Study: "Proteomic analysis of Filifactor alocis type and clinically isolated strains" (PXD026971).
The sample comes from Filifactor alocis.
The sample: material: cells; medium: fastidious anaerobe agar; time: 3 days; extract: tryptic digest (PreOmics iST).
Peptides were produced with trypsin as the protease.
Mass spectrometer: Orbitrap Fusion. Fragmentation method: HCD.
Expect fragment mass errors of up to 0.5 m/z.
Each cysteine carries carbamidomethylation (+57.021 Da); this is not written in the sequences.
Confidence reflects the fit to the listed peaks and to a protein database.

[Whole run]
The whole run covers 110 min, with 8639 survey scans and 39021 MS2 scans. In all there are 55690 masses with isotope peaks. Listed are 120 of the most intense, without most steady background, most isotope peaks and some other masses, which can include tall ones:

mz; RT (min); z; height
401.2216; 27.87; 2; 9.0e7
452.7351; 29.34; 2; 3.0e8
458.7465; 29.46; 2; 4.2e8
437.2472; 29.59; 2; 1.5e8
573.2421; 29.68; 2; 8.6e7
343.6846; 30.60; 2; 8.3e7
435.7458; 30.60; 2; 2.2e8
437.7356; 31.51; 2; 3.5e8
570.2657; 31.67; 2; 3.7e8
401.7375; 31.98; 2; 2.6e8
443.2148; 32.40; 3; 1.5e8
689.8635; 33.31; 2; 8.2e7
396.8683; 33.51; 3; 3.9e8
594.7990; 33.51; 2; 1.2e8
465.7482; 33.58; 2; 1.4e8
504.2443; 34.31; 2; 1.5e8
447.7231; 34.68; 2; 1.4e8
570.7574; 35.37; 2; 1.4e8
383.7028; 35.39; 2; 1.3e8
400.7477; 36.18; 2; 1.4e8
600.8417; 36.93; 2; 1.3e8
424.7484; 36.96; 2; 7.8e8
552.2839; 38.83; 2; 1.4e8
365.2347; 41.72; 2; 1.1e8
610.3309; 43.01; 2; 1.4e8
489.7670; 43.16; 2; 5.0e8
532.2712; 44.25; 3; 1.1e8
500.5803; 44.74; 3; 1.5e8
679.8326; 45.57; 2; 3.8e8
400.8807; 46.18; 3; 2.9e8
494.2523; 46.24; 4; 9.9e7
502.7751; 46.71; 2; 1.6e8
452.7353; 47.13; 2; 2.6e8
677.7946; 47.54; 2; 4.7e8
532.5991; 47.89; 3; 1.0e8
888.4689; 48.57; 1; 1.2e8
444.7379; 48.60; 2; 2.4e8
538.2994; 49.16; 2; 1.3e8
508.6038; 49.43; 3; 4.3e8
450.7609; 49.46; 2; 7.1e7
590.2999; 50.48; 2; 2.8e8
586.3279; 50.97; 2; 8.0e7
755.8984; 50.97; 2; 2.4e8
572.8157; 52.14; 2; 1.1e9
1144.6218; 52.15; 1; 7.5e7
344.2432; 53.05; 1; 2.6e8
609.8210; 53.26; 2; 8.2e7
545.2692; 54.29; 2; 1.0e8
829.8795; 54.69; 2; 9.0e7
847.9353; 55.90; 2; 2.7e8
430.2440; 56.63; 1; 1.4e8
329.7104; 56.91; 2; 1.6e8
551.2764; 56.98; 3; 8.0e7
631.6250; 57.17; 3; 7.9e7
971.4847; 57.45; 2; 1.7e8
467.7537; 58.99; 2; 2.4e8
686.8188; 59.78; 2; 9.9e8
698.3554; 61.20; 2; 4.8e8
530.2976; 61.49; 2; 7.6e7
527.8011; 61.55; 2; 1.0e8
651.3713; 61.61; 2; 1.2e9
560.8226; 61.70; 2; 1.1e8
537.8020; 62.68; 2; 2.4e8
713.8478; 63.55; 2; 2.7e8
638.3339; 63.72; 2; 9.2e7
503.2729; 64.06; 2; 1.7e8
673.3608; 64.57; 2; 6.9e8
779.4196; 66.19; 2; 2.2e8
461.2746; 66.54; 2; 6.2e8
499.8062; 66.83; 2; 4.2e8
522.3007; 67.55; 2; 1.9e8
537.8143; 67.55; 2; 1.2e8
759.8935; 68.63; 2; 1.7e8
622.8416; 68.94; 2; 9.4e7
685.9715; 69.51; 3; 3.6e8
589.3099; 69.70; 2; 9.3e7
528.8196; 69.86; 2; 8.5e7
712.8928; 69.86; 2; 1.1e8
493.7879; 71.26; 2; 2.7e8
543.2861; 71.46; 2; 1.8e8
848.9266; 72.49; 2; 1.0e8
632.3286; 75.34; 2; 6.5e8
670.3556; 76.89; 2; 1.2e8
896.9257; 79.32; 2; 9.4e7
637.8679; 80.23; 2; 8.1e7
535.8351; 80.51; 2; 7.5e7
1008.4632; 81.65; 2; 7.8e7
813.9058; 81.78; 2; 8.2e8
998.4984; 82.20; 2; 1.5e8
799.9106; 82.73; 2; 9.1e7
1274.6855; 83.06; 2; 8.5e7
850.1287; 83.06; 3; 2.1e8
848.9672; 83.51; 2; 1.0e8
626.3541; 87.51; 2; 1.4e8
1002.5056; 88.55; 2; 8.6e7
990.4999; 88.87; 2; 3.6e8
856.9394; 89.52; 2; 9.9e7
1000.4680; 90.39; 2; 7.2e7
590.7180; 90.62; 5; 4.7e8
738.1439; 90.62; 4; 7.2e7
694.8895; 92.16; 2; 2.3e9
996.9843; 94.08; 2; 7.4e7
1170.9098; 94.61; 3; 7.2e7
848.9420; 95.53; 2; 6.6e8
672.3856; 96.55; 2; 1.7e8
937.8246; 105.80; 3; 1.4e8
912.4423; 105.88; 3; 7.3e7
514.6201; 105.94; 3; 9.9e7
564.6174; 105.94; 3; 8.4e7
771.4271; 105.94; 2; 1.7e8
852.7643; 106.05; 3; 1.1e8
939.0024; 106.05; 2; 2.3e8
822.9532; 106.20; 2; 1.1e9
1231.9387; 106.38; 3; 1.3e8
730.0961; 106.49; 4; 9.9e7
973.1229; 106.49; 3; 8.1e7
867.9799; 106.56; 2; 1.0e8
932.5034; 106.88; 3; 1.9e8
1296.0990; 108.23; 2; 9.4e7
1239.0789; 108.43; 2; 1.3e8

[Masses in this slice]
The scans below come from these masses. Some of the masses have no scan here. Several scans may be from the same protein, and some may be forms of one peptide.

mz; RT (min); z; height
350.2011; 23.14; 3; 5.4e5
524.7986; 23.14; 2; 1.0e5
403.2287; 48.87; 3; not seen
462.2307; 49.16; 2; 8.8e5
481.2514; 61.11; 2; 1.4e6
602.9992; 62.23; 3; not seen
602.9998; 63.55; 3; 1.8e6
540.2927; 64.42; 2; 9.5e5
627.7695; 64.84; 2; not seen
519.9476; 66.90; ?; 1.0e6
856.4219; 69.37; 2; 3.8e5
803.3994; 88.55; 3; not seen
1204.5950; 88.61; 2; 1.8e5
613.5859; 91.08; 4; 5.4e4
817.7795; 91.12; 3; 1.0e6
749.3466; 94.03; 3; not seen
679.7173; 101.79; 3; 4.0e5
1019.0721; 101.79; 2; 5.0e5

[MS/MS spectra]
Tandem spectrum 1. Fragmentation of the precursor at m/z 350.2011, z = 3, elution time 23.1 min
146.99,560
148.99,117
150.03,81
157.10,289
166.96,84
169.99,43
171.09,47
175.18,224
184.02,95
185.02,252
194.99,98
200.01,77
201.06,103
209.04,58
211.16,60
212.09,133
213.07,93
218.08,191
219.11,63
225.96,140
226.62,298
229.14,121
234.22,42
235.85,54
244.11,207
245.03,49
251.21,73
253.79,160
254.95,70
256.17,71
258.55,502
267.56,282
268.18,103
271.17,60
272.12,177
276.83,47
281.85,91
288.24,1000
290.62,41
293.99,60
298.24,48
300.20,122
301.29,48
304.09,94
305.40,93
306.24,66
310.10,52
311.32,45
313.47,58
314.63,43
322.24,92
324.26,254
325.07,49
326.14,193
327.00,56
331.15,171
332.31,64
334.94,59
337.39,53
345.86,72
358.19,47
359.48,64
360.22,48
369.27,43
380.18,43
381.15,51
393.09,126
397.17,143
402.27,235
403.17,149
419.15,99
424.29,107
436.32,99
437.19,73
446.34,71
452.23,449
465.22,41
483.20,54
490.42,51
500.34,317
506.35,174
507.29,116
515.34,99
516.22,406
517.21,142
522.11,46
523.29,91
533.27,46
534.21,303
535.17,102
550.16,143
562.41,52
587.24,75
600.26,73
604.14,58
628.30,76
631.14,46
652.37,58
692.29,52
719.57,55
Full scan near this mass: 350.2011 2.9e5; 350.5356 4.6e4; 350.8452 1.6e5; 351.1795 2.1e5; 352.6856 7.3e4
Proposed sequence: PNNAHLALAK
Posterior probability: 99%
Source protein: NAD-dependent protein deacetylase (cobB, D6GSE4)
Explained peaks:
- y1, 146.99
- y2-NH3, 201.06
- b2, 212.09
- y2, 218.08
- y5++ or b5-H2O++, 258.55
- b5++, 267.56
- b6++, 324.26
- b3, 326.14
- y3, 331.15
- b4-NH3, 380.18
- b4, 397.17
- y4, 402.27
- y8++, 419.15
- b9++, 452.23
- y5, 515.34
- b5-H2O, 516.22
- b5-H2O 13C, 517.21
- b5, 534.21
- b5 13C, 535.17
- y6, 652.37

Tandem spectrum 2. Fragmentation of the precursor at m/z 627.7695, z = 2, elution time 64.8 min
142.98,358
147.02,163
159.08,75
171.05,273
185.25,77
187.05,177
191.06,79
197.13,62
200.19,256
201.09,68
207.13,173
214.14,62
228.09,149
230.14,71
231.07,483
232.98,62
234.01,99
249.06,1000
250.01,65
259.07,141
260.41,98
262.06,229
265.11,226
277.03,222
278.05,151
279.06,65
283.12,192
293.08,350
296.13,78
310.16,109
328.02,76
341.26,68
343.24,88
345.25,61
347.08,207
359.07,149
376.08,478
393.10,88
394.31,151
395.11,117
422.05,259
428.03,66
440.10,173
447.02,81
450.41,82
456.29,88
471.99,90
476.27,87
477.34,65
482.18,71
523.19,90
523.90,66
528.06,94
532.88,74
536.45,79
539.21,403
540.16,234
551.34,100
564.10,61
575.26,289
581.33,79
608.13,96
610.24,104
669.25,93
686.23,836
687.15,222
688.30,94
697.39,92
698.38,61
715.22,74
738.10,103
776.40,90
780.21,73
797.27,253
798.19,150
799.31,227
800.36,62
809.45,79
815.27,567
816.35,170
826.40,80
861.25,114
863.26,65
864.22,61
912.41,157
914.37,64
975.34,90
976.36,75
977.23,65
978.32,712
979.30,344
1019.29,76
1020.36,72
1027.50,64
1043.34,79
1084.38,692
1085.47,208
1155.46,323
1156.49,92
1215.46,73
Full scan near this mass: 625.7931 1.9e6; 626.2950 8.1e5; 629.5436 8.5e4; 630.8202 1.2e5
Proposed sequence: EFYEFYNDK
Posterior probability: 99%
Source protein: NAD-dependent protein deacetylase (cobB, D6GSE4)
Explained peaks:
- y1, 147.02
- a2, 249.06
- b2-H2O, 259.07
- y2, 262.06
- b2, 277.03
- y3-NH3, 359.07
- y3, 376.08
- b3-H2O, 422.05
- b3, 440.10
- y4, 539.21
- y5-NH3, 669.25
- y5, 686.23
- y5 13C, 687.15
- y6-H2O, 797.27
- y6-H2O 13C, 798.19
- y6, 815.27
- y6 13C, 816.35
- b6-H2O, 861.25
- b7-H2O, 975.34
- y7, 978.32
- y7 13C, 979.30

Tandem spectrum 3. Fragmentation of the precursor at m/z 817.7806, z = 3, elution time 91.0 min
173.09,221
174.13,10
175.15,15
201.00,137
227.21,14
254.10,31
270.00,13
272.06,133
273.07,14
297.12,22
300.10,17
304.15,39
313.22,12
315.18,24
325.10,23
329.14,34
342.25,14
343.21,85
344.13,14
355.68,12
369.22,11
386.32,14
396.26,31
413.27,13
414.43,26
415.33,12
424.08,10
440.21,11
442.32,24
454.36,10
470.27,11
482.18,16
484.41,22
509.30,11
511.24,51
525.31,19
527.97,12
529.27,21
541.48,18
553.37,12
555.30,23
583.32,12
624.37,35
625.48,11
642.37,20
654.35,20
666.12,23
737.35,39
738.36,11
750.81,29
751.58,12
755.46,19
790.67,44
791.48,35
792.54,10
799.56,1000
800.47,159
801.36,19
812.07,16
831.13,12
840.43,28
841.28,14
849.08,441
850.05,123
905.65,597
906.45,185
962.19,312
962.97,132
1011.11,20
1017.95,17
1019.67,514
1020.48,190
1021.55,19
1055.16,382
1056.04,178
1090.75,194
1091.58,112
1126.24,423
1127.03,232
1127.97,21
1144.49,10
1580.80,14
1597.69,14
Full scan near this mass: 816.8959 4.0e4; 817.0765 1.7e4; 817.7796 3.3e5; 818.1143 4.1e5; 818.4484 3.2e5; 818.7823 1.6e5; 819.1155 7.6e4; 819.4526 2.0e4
Proposed sequence: TVAAADLLVPGIGEIIGGSQREER
Posterior probability: 99%
Source protein: Asparagine--tRNA ligase (asnS, D6GRZ9)
Explained peaks:
- a2, 173.09
- b2, 201.00
- b3-H2O, 254.10
- b3, 272.06
- y2, 304.15
- a4, 315.18
- b4-H2O, 325.10
- b4, 343.21
- b5-H2O, 396.26
- b5, 414.43
- b6-H2O, 511.24
- b6, 529.27
- b7-H2O, 624.37
- b7-H2O 13C, 625.48
- b7, 642.37
- b14++, 654.35
- y12++, 666.12
- b8-H2O, 737.35
- b8-H2O 13C, 738.36
- y14++, 750.81
- y15++, 799.56
- y16++, 849.08
- y17++, 905.65
- y18++, 962.19
- y19++, 1019.67
- y20++, 1055.16
- y21++, 1090.75
- y22++, 1126.24

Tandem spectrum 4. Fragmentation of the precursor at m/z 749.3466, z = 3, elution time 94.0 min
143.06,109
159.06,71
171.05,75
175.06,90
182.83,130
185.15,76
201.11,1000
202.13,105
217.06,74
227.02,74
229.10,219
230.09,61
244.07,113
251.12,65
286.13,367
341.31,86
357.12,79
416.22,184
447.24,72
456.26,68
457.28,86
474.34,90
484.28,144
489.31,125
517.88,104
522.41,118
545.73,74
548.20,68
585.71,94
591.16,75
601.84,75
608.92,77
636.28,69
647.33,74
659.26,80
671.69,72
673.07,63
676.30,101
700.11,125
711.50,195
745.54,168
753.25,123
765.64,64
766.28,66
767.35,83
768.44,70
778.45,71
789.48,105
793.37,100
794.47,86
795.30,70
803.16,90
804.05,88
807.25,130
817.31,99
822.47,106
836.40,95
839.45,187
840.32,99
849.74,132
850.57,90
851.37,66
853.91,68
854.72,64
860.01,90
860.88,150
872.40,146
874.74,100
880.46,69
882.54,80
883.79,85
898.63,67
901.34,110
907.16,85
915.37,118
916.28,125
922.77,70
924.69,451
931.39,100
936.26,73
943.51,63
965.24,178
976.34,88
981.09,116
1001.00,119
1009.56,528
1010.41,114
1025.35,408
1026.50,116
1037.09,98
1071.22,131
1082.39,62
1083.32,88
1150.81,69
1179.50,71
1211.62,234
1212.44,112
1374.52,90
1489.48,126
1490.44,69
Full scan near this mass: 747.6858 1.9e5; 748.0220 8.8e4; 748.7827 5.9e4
Proposed sequence: DIGLNEDDYWWYMELRK
Posterior probability: 99%
Source protein: Asparagine--tRNA ligase (asnS, D6GRZ9)
Explained peaks:
- imm(W), 159.06
- a2, 201.11
- b2, 229.10
- b3, 286.13
- y3, 416.22
- y5, 676.30
- y10++, 745.54
- y11++, 803.16
- y6, 839.45
- y6 13C, 840.32
- b8, 872.40
- y13++, 924.69
- y14++, 981.09
- y15++, 1009.56
- y7, 1025.35
- y7 13C, 1026.50
- y8, 1211.62
- y8 13C, 1212.44
- y9, 1374.52

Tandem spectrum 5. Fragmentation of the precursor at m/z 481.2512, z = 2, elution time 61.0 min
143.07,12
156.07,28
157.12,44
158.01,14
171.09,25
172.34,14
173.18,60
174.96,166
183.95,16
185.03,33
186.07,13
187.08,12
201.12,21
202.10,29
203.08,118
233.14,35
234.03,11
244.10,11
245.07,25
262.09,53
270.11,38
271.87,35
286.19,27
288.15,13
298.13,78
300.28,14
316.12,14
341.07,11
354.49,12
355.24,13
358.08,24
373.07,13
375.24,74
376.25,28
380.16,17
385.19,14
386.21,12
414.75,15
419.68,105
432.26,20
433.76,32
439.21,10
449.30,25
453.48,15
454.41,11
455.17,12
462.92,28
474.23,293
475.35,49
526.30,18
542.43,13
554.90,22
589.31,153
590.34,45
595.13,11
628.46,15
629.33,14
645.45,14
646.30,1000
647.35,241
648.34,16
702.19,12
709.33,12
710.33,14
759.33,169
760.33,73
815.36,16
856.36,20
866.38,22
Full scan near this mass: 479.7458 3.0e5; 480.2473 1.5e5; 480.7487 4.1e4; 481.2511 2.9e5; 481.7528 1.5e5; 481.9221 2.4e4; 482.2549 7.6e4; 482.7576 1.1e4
Proposed sequence: DSIGDVLSR
Posterior probability: 99%
Source protein: NAD-dependent protein deacetylase (cobB, D6GSE4)
Explained peaks:
- y1-H2O, 157.12
- a2 or y1, 174.96
- b2-H2O, 185.03
- b2, 203.08
- y2-NH3, 245.07
- y2, 262.09
- b3-H2O, 298.13
- y3-NH3, 358.08
- y3, 375.24
- y4, 474.23
- y4 13C, 475.35
- y5, 589.31
- y5 13C, 590.34
- y6, 646.30
- y6 13C, 647.35
- y7, 759.33
- y7 13C, 760.33

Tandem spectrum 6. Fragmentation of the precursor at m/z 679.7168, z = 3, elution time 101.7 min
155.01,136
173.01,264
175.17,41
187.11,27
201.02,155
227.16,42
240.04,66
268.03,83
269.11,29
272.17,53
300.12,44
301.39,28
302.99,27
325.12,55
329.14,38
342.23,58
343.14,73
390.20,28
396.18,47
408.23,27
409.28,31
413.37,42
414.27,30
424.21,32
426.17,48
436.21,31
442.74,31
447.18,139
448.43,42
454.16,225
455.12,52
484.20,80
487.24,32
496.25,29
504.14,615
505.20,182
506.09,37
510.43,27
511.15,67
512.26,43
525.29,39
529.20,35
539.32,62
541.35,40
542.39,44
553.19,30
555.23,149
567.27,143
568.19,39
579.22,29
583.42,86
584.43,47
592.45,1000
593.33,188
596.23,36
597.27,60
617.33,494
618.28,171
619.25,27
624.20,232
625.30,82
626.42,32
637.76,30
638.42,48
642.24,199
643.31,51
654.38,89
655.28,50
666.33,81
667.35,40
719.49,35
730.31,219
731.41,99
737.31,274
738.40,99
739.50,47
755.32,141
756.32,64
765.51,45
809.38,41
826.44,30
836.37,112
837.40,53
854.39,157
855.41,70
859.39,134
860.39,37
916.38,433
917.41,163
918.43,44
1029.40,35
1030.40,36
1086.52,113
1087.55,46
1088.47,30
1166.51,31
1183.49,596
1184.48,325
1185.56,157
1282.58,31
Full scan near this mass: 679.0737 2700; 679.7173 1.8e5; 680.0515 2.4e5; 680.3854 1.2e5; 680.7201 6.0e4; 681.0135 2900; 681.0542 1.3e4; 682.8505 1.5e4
Compared with scan 3, this peptide measures about 414.19 Da lighter. Recurring here: scan 3's b2, b3, b4, b6, b7 and b14++. Shifted by that mass, divided by the ion's charge: scan 3's y15++ to 592.45 (y12++ here).
Proposed sequence: TVAAADLLVPGIGEIIGGSQR
Posterior probability: 99%
Source protein: Asparagine--tRNA ligase (asnS, D6GRZ9)
Explained peaks:
- a2, 173.01
- b2, 201.02
- b3, 272.17
- y2, 302.99
- b4-H2O, 325.12
- b4, 343.14
- y3, 390.20
- y4, 447.18
- y5, 504.14
- y5 13C, 505.20
- b6-H2O, 511.15
- b6, 529.20
- y12-H2O++, 583.42
- y12++, 592.45
- y6, 617.33
- y6 13C, 618.28
- b7-H2O, 624.20
- b7-H2O 13C, 625.30
- b7, 642.24
- b7 13C, 643.31
- b14++, 654.38
- y7, 730.31
- y7 13C, 731.41
- b8-H2O, 737.31
- b8-H2O 13C, 738.40
- b8, 755.32
- b8 13C, 756.32
- b9-H2O, 836.37
- b9-H2O 13C, 837.40
- b9, 854.39
- b9 13C, 855.41
- y8, 859.39
- y8 13C, 860.39
- y9, 916.38
- y9 13C, 917.41
- y10, 1029.40
- y11, 1086.52
- y11 13C, 1087.55
- y12, 1183.49
- y12 13C, 1184.48
- y13, 1282.58

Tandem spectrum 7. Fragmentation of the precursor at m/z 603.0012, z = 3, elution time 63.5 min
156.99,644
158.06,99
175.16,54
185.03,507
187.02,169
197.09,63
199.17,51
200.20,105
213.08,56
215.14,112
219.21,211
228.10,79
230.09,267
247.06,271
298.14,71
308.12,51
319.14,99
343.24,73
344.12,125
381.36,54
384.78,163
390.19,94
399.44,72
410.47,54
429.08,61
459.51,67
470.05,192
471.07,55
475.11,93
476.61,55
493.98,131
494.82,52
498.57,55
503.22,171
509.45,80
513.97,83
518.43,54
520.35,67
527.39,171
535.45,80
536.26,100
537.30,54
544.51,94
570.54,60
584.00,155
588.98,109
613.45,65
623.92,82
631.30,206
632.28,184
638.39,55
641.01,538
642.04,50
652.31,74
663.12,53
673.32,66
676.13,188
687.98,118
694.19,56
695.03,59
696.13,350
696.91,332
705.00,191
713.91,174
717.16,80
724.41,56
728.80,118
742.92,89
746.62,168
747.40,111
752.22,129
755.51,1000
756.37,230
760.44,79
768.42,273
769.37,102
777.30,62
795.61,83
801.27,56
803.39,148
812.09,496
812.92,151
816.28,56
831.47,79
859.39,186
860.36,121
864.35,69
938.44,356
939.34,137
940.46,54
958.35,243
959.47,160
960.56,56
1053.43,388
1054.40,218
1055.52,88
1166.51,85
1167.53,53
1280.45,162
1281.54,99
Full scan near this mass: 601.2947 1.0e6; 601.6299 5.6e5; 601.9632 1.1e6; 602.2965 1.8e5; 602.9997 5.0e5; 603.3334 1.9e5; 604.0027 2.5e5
Proposed sequence: AIITQNIDGLHQLAGSR
Posterior probability: 99%
Source protein: NAD-dependent protein deacetylase (cobB, D6GSE4)
Explained peaks:
- a2 or y1-H2O, 156.99
- y1, 175.16
- b2, 185.03
- b3, 298.14
- y3, 319.14
- y7++, 384.78
- y4, 390.19
- y5, 503.22
- b10++, 520.35
- y10++ or b5, 527.39
- y11++, 584.00
- b11++, 588.98
- y6, 631.30
- y12++, 641.01
- y13++, 705.00
- y14++, 755.51
- y7, 768.42
- y7 13C, 769.37
- y15++, 812.09
- y9, 938.44
- y9 13C, 939.34
- y10, 1053.43
- y10 13C, 1054.40
- y11, 1166.51
- y11 13C, 1167.53
- y12, 1280.45
- y12 13C, 1281.54

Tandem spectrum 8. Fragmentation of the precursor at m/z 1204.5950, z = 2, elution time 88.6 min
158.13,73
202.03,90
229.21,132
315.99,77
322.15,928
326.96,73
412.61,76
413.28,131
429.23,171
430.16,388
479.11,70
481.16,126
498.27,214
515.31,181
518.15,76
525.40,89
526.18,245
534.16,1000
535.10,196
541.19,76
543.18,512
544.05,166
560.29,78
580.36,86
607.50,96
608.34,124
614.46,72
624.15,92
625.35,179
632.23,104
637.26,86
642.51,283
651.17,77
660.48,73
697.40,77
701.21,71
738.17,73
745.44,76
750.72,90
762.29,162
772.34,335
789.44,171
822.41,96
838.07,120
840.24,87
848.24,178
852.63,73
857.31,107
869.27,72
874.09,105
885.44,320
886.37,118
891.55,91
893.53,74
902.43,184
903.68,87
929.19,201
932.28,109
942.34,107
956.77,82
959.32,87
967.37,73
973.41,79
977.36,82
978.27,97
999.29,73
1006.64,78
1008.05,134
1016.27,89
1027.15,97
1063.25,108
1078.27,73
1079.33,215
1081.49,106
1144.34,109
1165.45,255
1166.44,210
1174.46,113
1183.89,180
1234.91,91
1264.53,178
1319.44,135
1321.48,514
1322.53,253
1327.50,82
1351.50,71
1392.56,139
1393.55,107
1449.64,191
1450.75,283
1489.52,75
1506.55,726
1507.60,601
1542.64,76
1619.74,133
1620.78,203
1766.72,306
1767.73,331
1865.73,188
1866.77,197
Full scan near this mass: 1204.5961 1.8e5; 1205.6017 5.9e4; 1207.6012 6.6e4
Proposed sequence: NSNNIVFLGGAGVSTESNIPDFR
Posterior probability: 99%
Source protein: NAD-dependent protein deacetylase (cobB, D6GSE4)
Explained peaks:
- y1-NH3, 158.13
- b2, 202.03
- b3, 315.99
- y2, 322.15
- b4, 430.16
- a5, 515.31
- b5-NH3, 526.18
- y4, 534.16
- y4 13C, 535.10
- b5, 543.18
- b5 13C, 544.05
- b6-H2O, 624.15
- b6-NH3, 625.35
- b7-NH3, 772.34
- b7, 789.44
- y7, 848.24
- b8-NH3, 885.44
- b8-NH3 13C, 886.37
- b8, 902.43
- b9-NH3, 942.34
- b9, 959.32
- y8, 977.36
- b10-NH3, 999.29
- b10, 1016.27
- y9, 1078.27
- b12, 1144.34
- y10, 1165.45
- y10 13C, 1166.44
- y11, 1264.53
- y12, 1321.48
- y12 13C, 1322.53
- y13, 1392.56
- y13 13C, 1393.55
- y14, 1449.64
- y15-NH3, 1489.52
- y15, 1506.55
- y15 13C, 1507.60
- b16-H2O, 1542.64
- y16, 1619.74
- y17, 1766.72
- y17 13C, 1767.73
- y18, 1865.73
- y18 13C, 1866.77

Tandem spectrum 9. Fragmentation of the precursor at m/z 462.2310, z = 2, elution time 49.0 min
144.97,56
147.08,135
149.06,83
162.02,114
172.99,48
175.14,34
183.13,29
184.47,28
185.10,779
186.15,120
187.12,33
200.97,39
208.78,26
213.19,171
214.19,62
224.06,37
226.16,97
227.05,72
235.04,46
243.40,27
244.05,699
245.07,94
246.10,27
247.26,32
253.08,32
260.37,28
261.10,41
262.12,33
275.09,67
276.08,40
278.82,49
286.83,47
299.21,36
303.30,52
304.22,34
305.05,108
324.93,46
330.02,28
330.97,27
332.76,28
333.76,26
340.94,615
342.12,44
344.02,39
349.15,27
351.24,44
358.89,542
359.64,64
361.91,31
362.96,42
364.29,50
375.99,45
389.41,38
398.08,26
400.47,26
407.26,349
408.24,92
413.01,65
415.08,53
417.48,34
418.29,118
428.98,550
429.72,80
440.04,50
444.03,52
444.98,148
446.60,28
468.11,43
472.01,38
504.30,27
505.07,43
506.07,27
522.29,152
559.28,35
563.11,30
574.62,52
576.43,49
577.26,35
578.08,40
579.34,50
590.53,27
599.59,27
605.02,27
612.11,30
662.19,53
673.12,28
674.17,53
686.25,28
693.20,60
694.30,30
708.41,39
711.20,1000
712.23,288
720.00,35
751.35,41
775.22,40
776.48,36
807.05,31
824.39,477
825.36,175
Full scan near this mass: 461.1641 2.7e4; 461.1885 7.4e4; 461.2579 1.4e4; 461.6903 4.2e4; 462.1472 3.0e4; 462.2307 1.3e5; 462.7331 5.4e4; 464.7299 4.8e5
Proposed sequence: unidentified

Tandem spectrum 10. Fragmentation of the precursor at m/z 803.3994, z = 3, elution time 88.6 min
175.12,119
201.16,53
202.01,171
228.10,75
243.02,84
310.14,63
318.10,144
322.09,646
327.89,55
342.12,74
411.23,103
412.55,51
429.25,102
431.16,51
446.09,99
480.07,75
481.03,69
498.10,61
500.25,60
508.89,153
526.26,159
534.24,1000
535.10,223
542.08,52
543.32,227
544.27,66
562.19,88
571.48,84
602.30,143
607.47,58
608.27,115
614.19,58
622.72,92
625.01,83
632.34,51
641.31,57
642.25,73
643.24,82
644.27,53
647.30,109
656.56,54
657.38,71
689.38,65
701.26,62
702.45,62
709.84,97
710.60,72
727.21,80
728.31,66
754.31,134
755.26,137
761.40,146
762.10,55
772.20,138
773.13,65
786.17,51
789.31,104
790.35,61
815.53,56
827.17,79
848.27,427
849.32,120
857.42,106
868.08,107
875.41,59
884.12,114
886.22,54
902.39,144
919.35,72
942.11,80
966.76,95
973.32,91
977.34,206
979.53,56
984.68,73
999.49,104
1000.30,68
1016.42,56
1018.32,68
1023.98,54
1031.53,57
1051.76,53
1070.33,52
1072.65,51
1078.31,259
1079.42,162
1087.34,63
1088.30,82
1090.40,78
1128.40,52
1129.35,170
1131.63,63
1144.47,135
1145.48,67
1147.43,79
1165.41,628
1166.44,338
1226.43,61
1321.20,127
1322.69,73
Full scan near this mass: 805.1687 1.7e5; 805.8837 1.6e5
Same neutral mass as scan 8, in a different charge state and at about the same time. Recurring here: that scan's b10, b12, y2, y4, y7, y8, y9 and y10.
Proposed sequence: NSNNIVFLGGAGVSTESNIPDFR
Posterior probability: 99%
Source protein: NAD-dependent protein deacetylase (cobB, D6GSE4)
Explained peaks:
- y1, 175.12
- b2, 202.01
- y2, 322.09
- b10++, 508.89
- y4, 534.24
- y4 13C, 535.10
- b5, 543.32
- b13++, 622.72
- b6, 642.25
- y5, 647.30
- y15++, 754.31
- y6, 761.40
- b7, 789.31
- b7 13C, 790.35
- y7, 848.27
- y7 13C, 849.32
- y17++, 884.12
- b8, 902.39
- y8, 977.34
- b10-NH3, 999.49
- b10-NH3 13C, 1000.30
- b10, 1016.42
- y9, 1078.31
- y9 13C, 1079.42
- b11, 1087.34
- b12, 1144.47
- b12 13C, 1145.48
- y10, 1165.41
- y10 13C, 1166.44

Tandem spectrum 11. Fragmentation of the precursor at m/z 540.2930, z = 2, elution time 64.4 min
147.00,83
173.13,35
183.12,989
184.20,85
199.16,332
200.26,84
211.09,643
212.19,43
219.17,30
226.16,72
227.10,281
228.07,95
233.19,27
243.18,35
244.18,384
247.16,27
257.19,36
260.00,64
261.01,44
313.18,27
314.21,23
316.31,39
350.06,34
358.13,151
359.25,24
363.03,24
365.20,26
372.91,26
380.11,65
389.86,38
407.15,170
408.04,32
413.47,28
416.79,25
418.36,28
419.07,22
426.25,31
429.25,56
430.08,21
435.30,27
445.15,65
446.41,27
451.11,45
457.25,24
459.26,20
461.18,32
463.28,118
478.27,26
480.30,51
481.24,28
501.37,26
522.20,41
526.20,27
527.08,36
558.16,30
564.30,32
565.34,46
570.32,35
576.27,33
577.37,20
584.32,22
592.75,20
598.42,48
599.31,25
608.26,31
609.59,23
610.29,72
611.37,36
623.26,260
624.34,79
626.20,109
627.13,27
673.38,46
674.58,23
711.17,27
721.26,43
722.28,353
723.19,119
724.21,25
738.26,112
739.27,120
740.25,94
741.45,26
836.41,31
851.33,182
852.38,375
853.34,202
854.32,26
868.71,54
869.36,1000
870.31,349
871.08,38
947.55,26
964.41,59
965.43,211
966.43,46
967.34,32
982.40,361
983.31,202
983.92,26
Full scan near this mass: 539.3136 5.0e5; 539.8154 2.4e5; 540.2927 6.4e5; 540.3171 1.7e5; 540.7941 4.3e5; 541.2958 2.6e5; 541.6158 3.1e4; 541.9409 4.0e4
Proposed sequence: PLFVTDYPK
Posterior probability: 99%
Source protein: Asparagine--tRNA ligase (asnS, D6GRZ9)
Explained peaks:
- y1, 147.00
- a2, 183.12
- b2, 211.09
- y2-NH3, 227.10
- y2, 244.18
- b3, 358.13
- b3 13C, 359.25
- y3, 407.15
- y3 13C, 408.04
- b4, 457.25
- y4, 522.20
- y5, 623.26
- y5 13C, 624.34
- b6, 673.38
- b6 13C, 674.58
- y6, 722.28
- y6 13C, 723.19
- b7, 836.41
- y7-H2O, 851.33
- y7-NH3, 852.38
- y7-NH3 13C, 853.34
- y7, 869.36
- y7 13C, 870.31
- y8-H2O, 964.41
- y8-NH3, 965.43
- y8-NH3 13C, 966.43
- y8, 982.40
- y8 13C, 983.31

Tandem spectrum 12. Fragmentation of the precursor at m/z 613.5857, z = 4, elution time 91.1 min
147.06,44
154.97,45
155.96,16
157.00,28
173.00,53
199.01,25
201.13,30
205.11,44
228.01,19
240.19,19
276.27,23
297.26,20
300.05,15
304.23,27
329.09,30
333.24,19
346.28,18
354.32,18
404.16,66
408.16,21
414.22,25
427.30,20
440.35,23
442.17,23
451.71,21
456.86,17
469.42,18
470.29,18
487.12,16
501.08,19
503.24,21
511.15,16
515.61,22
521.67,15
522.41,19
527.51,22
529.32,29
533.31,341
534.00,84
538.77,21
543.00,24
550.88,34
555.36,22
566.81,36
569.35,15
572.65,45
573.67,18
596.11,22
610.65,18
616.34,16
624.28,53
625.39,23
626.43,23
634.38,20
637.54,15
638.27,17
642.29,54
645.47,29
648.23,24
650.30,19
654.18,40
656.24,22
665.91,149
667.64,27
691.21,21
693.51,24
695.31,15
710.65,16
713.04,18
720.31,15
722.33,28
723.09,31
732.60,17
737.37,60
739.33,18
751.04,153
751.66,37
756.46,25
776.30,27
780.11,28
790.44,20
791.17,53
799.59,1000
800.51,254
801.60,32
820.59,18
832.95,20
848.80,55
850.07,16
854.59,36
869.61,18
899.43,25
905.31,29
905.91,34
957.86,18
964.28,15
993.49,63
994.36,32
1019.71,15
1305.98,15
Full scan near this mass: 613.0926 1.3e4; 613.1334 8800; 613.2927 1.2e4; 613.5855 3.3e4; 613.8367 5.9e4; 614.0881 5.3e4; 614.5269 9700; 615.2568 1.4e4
Same neutral mass as scan 3, at another charge and at about the same time. The peaks in common include that scan's b2, b5, b6, b7, y2, y12++, y14++ and y15++.
Proposed sequence: TVAAADLLVPGIGEIIGGSQREER
Posterior probability: 98%
Source protein: Asparagine--tRNA ligase (asnS, D6GRZ9)
Explained peaks:
- b2, 201.13
- y2, 304.23
- b5, 414.22
- b6, 529.32
- y15+++, 533.31
- b7, 642.29
- y12++, 665.91
- b8-H2O, 737.37
- y14++, 751.04
- y15++, 799.59
- b9, 854.59

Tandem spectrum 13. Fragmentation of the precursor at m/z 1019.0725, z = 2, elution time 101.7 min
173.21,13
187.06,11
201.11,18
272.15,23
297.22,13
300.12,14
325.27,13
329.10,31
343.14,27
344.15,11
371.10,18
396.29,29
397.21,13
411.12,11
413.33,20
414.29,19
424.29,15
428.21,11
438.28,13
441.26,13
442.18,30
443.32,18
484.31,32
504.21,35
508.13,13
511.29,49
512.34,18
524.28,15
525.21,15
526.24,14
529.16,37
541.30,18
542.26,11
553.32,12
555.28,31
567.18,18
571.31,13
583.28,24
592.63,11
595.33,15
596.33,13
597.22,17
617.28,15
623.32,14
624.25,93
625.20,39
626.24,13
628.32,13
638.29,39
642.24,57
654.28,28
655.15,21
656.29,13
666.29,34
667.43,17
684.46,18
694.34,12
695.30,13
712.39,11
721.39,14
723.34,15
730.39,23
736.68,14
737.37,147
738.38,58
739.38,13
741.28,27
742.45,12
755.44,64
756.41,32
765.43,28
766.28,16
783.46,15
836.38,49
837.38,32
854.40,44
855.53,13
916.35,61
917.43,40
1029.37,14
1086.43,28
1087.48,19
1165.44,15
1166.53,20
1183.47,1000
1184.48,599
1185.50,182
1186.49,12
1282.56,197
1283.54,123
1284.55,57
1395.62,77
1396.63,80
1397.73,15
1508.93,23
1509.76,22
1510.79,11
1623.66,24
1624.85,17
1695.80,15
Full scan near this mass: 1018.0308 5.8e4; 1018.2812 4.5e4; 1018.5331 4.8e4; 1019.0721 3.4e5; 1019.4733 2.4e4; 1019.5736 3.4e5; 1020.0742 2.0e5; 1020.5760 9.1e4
Same neutral mass as scan 6, at another charge and at about the same time. Recurring here: scan 6's b8, b9, y5, y7, y9, y11, y12 and y13.
Proposed sequence: TVAAADLLVPGIGEIIGGSQR
Posterior probability: 99%
Source protein: Asparagine--tRNA ligase (asnS, D6GRZ9)
Explained peaks:
- b3, 272.15
- b4, 343.14
- b5-H2O, 396.29
- y5, 504.21
- b6-H2O, 511.29
- b6-H2O 13C, 512.34
- b6, 529.16
- y12-H2O++, 583.28
- b7-H2O, 624.25
- b7-H2O 13C, 625.20
- b7, 642.24
- y7, 730.39
- b8-H2O, 737.37
- b8-H2O 13C, 738.38
- b8, 755.44
- b8 13C, 756.41
- b9-H2O, 836.38
- b9-H2O 13C, 837.38
- b9, 854.40
- b9 13C, 855.53
- y9, 916.35
- y9 13C, 917.43
- y11, 1086.43
- y11 13C, 1087.48
- y12-NH3, 1166.53
- y12, 1183.47
- y12 13C, 1184.48
- y13, 1282.56
- y13 13C, 1283.54
- y14, 1395.62
- y14 13C, 1396.63
- y15, 1508.93
- y15 13C, 1509.76
- y16, 1623.66
- y16 13C, 1624.85

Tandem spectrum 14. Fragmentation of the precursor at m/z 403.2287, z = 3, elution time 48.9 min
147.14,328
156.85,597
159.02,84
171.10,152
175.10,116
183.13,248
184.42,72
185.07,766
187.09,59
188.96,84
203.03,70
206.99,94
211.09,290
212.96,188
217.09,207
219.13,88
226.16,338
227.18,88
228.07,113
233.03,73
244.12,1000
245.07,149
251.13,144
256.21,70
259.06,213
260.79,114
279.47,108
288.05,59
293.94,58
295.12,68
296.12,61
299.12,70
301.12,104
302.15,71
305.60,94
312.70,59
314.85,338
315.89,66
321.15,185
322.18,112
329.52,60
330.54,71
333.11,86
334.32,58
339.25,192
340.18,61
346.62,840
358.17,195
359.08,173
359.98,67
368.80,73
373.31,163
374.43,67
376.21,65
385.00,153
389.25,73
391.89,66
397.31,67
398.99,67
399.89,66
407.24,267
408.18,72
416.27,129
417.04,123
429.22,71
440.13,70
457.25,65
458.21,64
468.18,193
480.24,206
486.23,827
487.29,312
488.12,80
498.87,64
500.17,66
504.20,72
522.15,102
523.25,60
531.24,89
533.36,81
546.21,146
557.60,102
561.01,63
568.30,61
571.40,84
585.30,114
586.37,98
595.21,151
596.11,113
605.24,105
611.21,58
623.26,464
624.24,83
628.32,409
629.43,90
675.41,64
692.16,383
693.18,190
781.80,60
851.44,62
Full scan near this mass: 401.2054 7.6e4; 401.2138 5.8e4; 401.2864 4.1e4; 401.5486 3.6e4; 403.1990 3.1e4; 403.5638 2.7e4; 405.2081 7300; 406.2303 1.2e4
Relative to scan 11, this peptide measures about 128.09 Da heavier. Recurring here: scan 11's y1, y2, y3 and y5. Moved by the same mass: scan 11's b2 to 339.25 (b3 here), b3 to 486.23 (b4 here), b4 to 585.30 (b5 here).
Proposed sequence: KPLFVTDYPK
Posterior probability: 99%
Source protein: Asparagine--tRNA ligase (asnS, D6GRZ9)
Explained peaks:
- y1, 147.14
- b2, 226.16
- y2, 244.12
- b3, 339.25
- y3-H2O, 389.25
- y3, 407.24
- y3 13C, 408.18
- b4, 486.23
- b4 13C, 487.29
- y4-H2O, 504.20
- y4 or b9-H2O++, 522.15
- b9++ or y9-H2O++, 531.24
- b5, 585.30
- y5, 623.26
- y5 13C, 624.24
- y7-H2O, 851.44

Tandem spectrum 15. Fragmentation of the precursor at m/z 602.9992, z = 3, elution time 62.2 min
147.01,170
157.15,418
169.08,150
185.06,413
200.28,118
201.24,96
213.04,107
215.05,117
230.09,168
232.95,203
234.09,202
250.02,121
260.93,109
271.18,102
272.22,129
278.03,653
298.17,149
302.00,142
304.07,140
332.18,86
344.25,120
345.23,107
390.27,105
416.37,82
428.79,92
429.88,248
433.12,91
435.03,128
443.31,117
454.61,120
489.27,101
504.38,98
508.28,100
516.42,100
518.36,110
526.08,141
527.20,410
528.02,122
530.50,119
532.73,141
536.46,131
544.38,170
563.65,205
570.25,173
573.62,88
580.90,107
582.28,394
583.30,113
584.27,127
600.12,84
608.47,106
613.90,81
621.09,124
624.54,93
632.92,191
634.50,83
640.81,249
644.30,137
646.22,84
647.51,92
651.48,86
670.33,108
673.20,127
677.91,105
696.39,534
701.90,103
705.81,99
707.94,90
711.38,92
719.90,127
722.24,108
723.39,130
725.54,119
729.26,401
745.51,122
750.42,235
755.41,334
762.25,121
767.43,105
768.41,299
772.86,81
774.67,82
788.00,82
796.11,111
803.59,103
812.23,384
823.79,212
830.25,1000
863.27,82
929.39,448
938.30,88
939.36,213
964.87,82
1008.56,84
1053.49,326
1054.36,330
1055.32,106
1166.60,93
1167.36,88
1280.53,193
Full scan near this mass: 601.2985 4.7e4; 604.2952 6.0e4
Same precursor as scan 7. Recurring here: that scan's y4, y7, y10, y11, y12, y12++, y14++ and y15++.
Proposed sequence: AIITQNIDGLHQLAGSR
Posterior probability: 98%
Source protein: NAD-dependent protein deacetylase (cobB, D6GSE4)
Explained peaks:
- a2, 157.15
- b2, 185.06
- b3, 298.17
- y4, 390.27
- b5 or y10++, 527.20
- y12++, 640.81
- y14++, 755.41
- y7, 768.41
- y15++, 812.23
- y10, 1053.49
- y11, 1166.60
- y12, 1280.53

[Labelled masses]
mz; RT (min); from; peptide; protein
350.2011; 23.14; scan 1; PNNAHLALAK; cobB
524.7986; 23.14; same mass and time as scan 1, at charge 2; PNNAHLALAK; cobB
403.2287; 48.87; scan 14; KPLFVTDYPK; asnS
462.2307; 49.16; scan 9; no label; -
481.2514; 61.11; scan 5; DSIGDVLSR; cobB
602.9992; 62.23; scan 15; AIITQNIDGLHQLAGSR; cobB
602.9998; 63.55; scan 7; AIITQNIDGLHQLAGSR; cobB
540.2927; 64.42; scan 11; PLFVTDYPK; asnS
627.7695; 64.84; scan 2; EFYEFYNDK; cobB
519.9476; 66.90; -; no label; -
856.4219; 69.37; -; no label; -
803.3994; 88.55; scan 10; NSNNIVFLGGAGVSTESNIPDFR; cobB
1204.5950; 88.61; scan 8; NSNNIVFLGGAGVSTESNIPDFR; cobB
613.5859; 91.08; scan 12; TVAAADLLVPGIGEIIGGSQREER; asnS
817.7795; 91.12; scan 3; TVAAADLLVPGIGEIIGGSQREER; asnS
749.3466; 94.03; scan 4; DIGLNEDDYWWYMELRK; asnS
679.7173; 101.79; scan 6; TVAAADLLVPGIGEIIGGSQR; asnS
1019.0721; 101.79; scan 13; TVAAADLLVPGIGEIIGGSQR; asnS

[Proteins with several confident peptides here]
- Scans 1, 2, 5, 7, 8, 10 and 15: 5 peptides of NAD-dependent protein deacetylase (cobB, D6GSE4). These scans cover residues 14-36, 66-74, 82-91, 100-116 and 231-239 of its 244 residues.
- Scans 3, 4, 6, 11, 12, 13 and 14: 5 peptides of Asparagine--tRNA ligase (asnS, D6GRZ9). These scans cover residues 355-364, 379-402 and 412-428 of its 469 residues.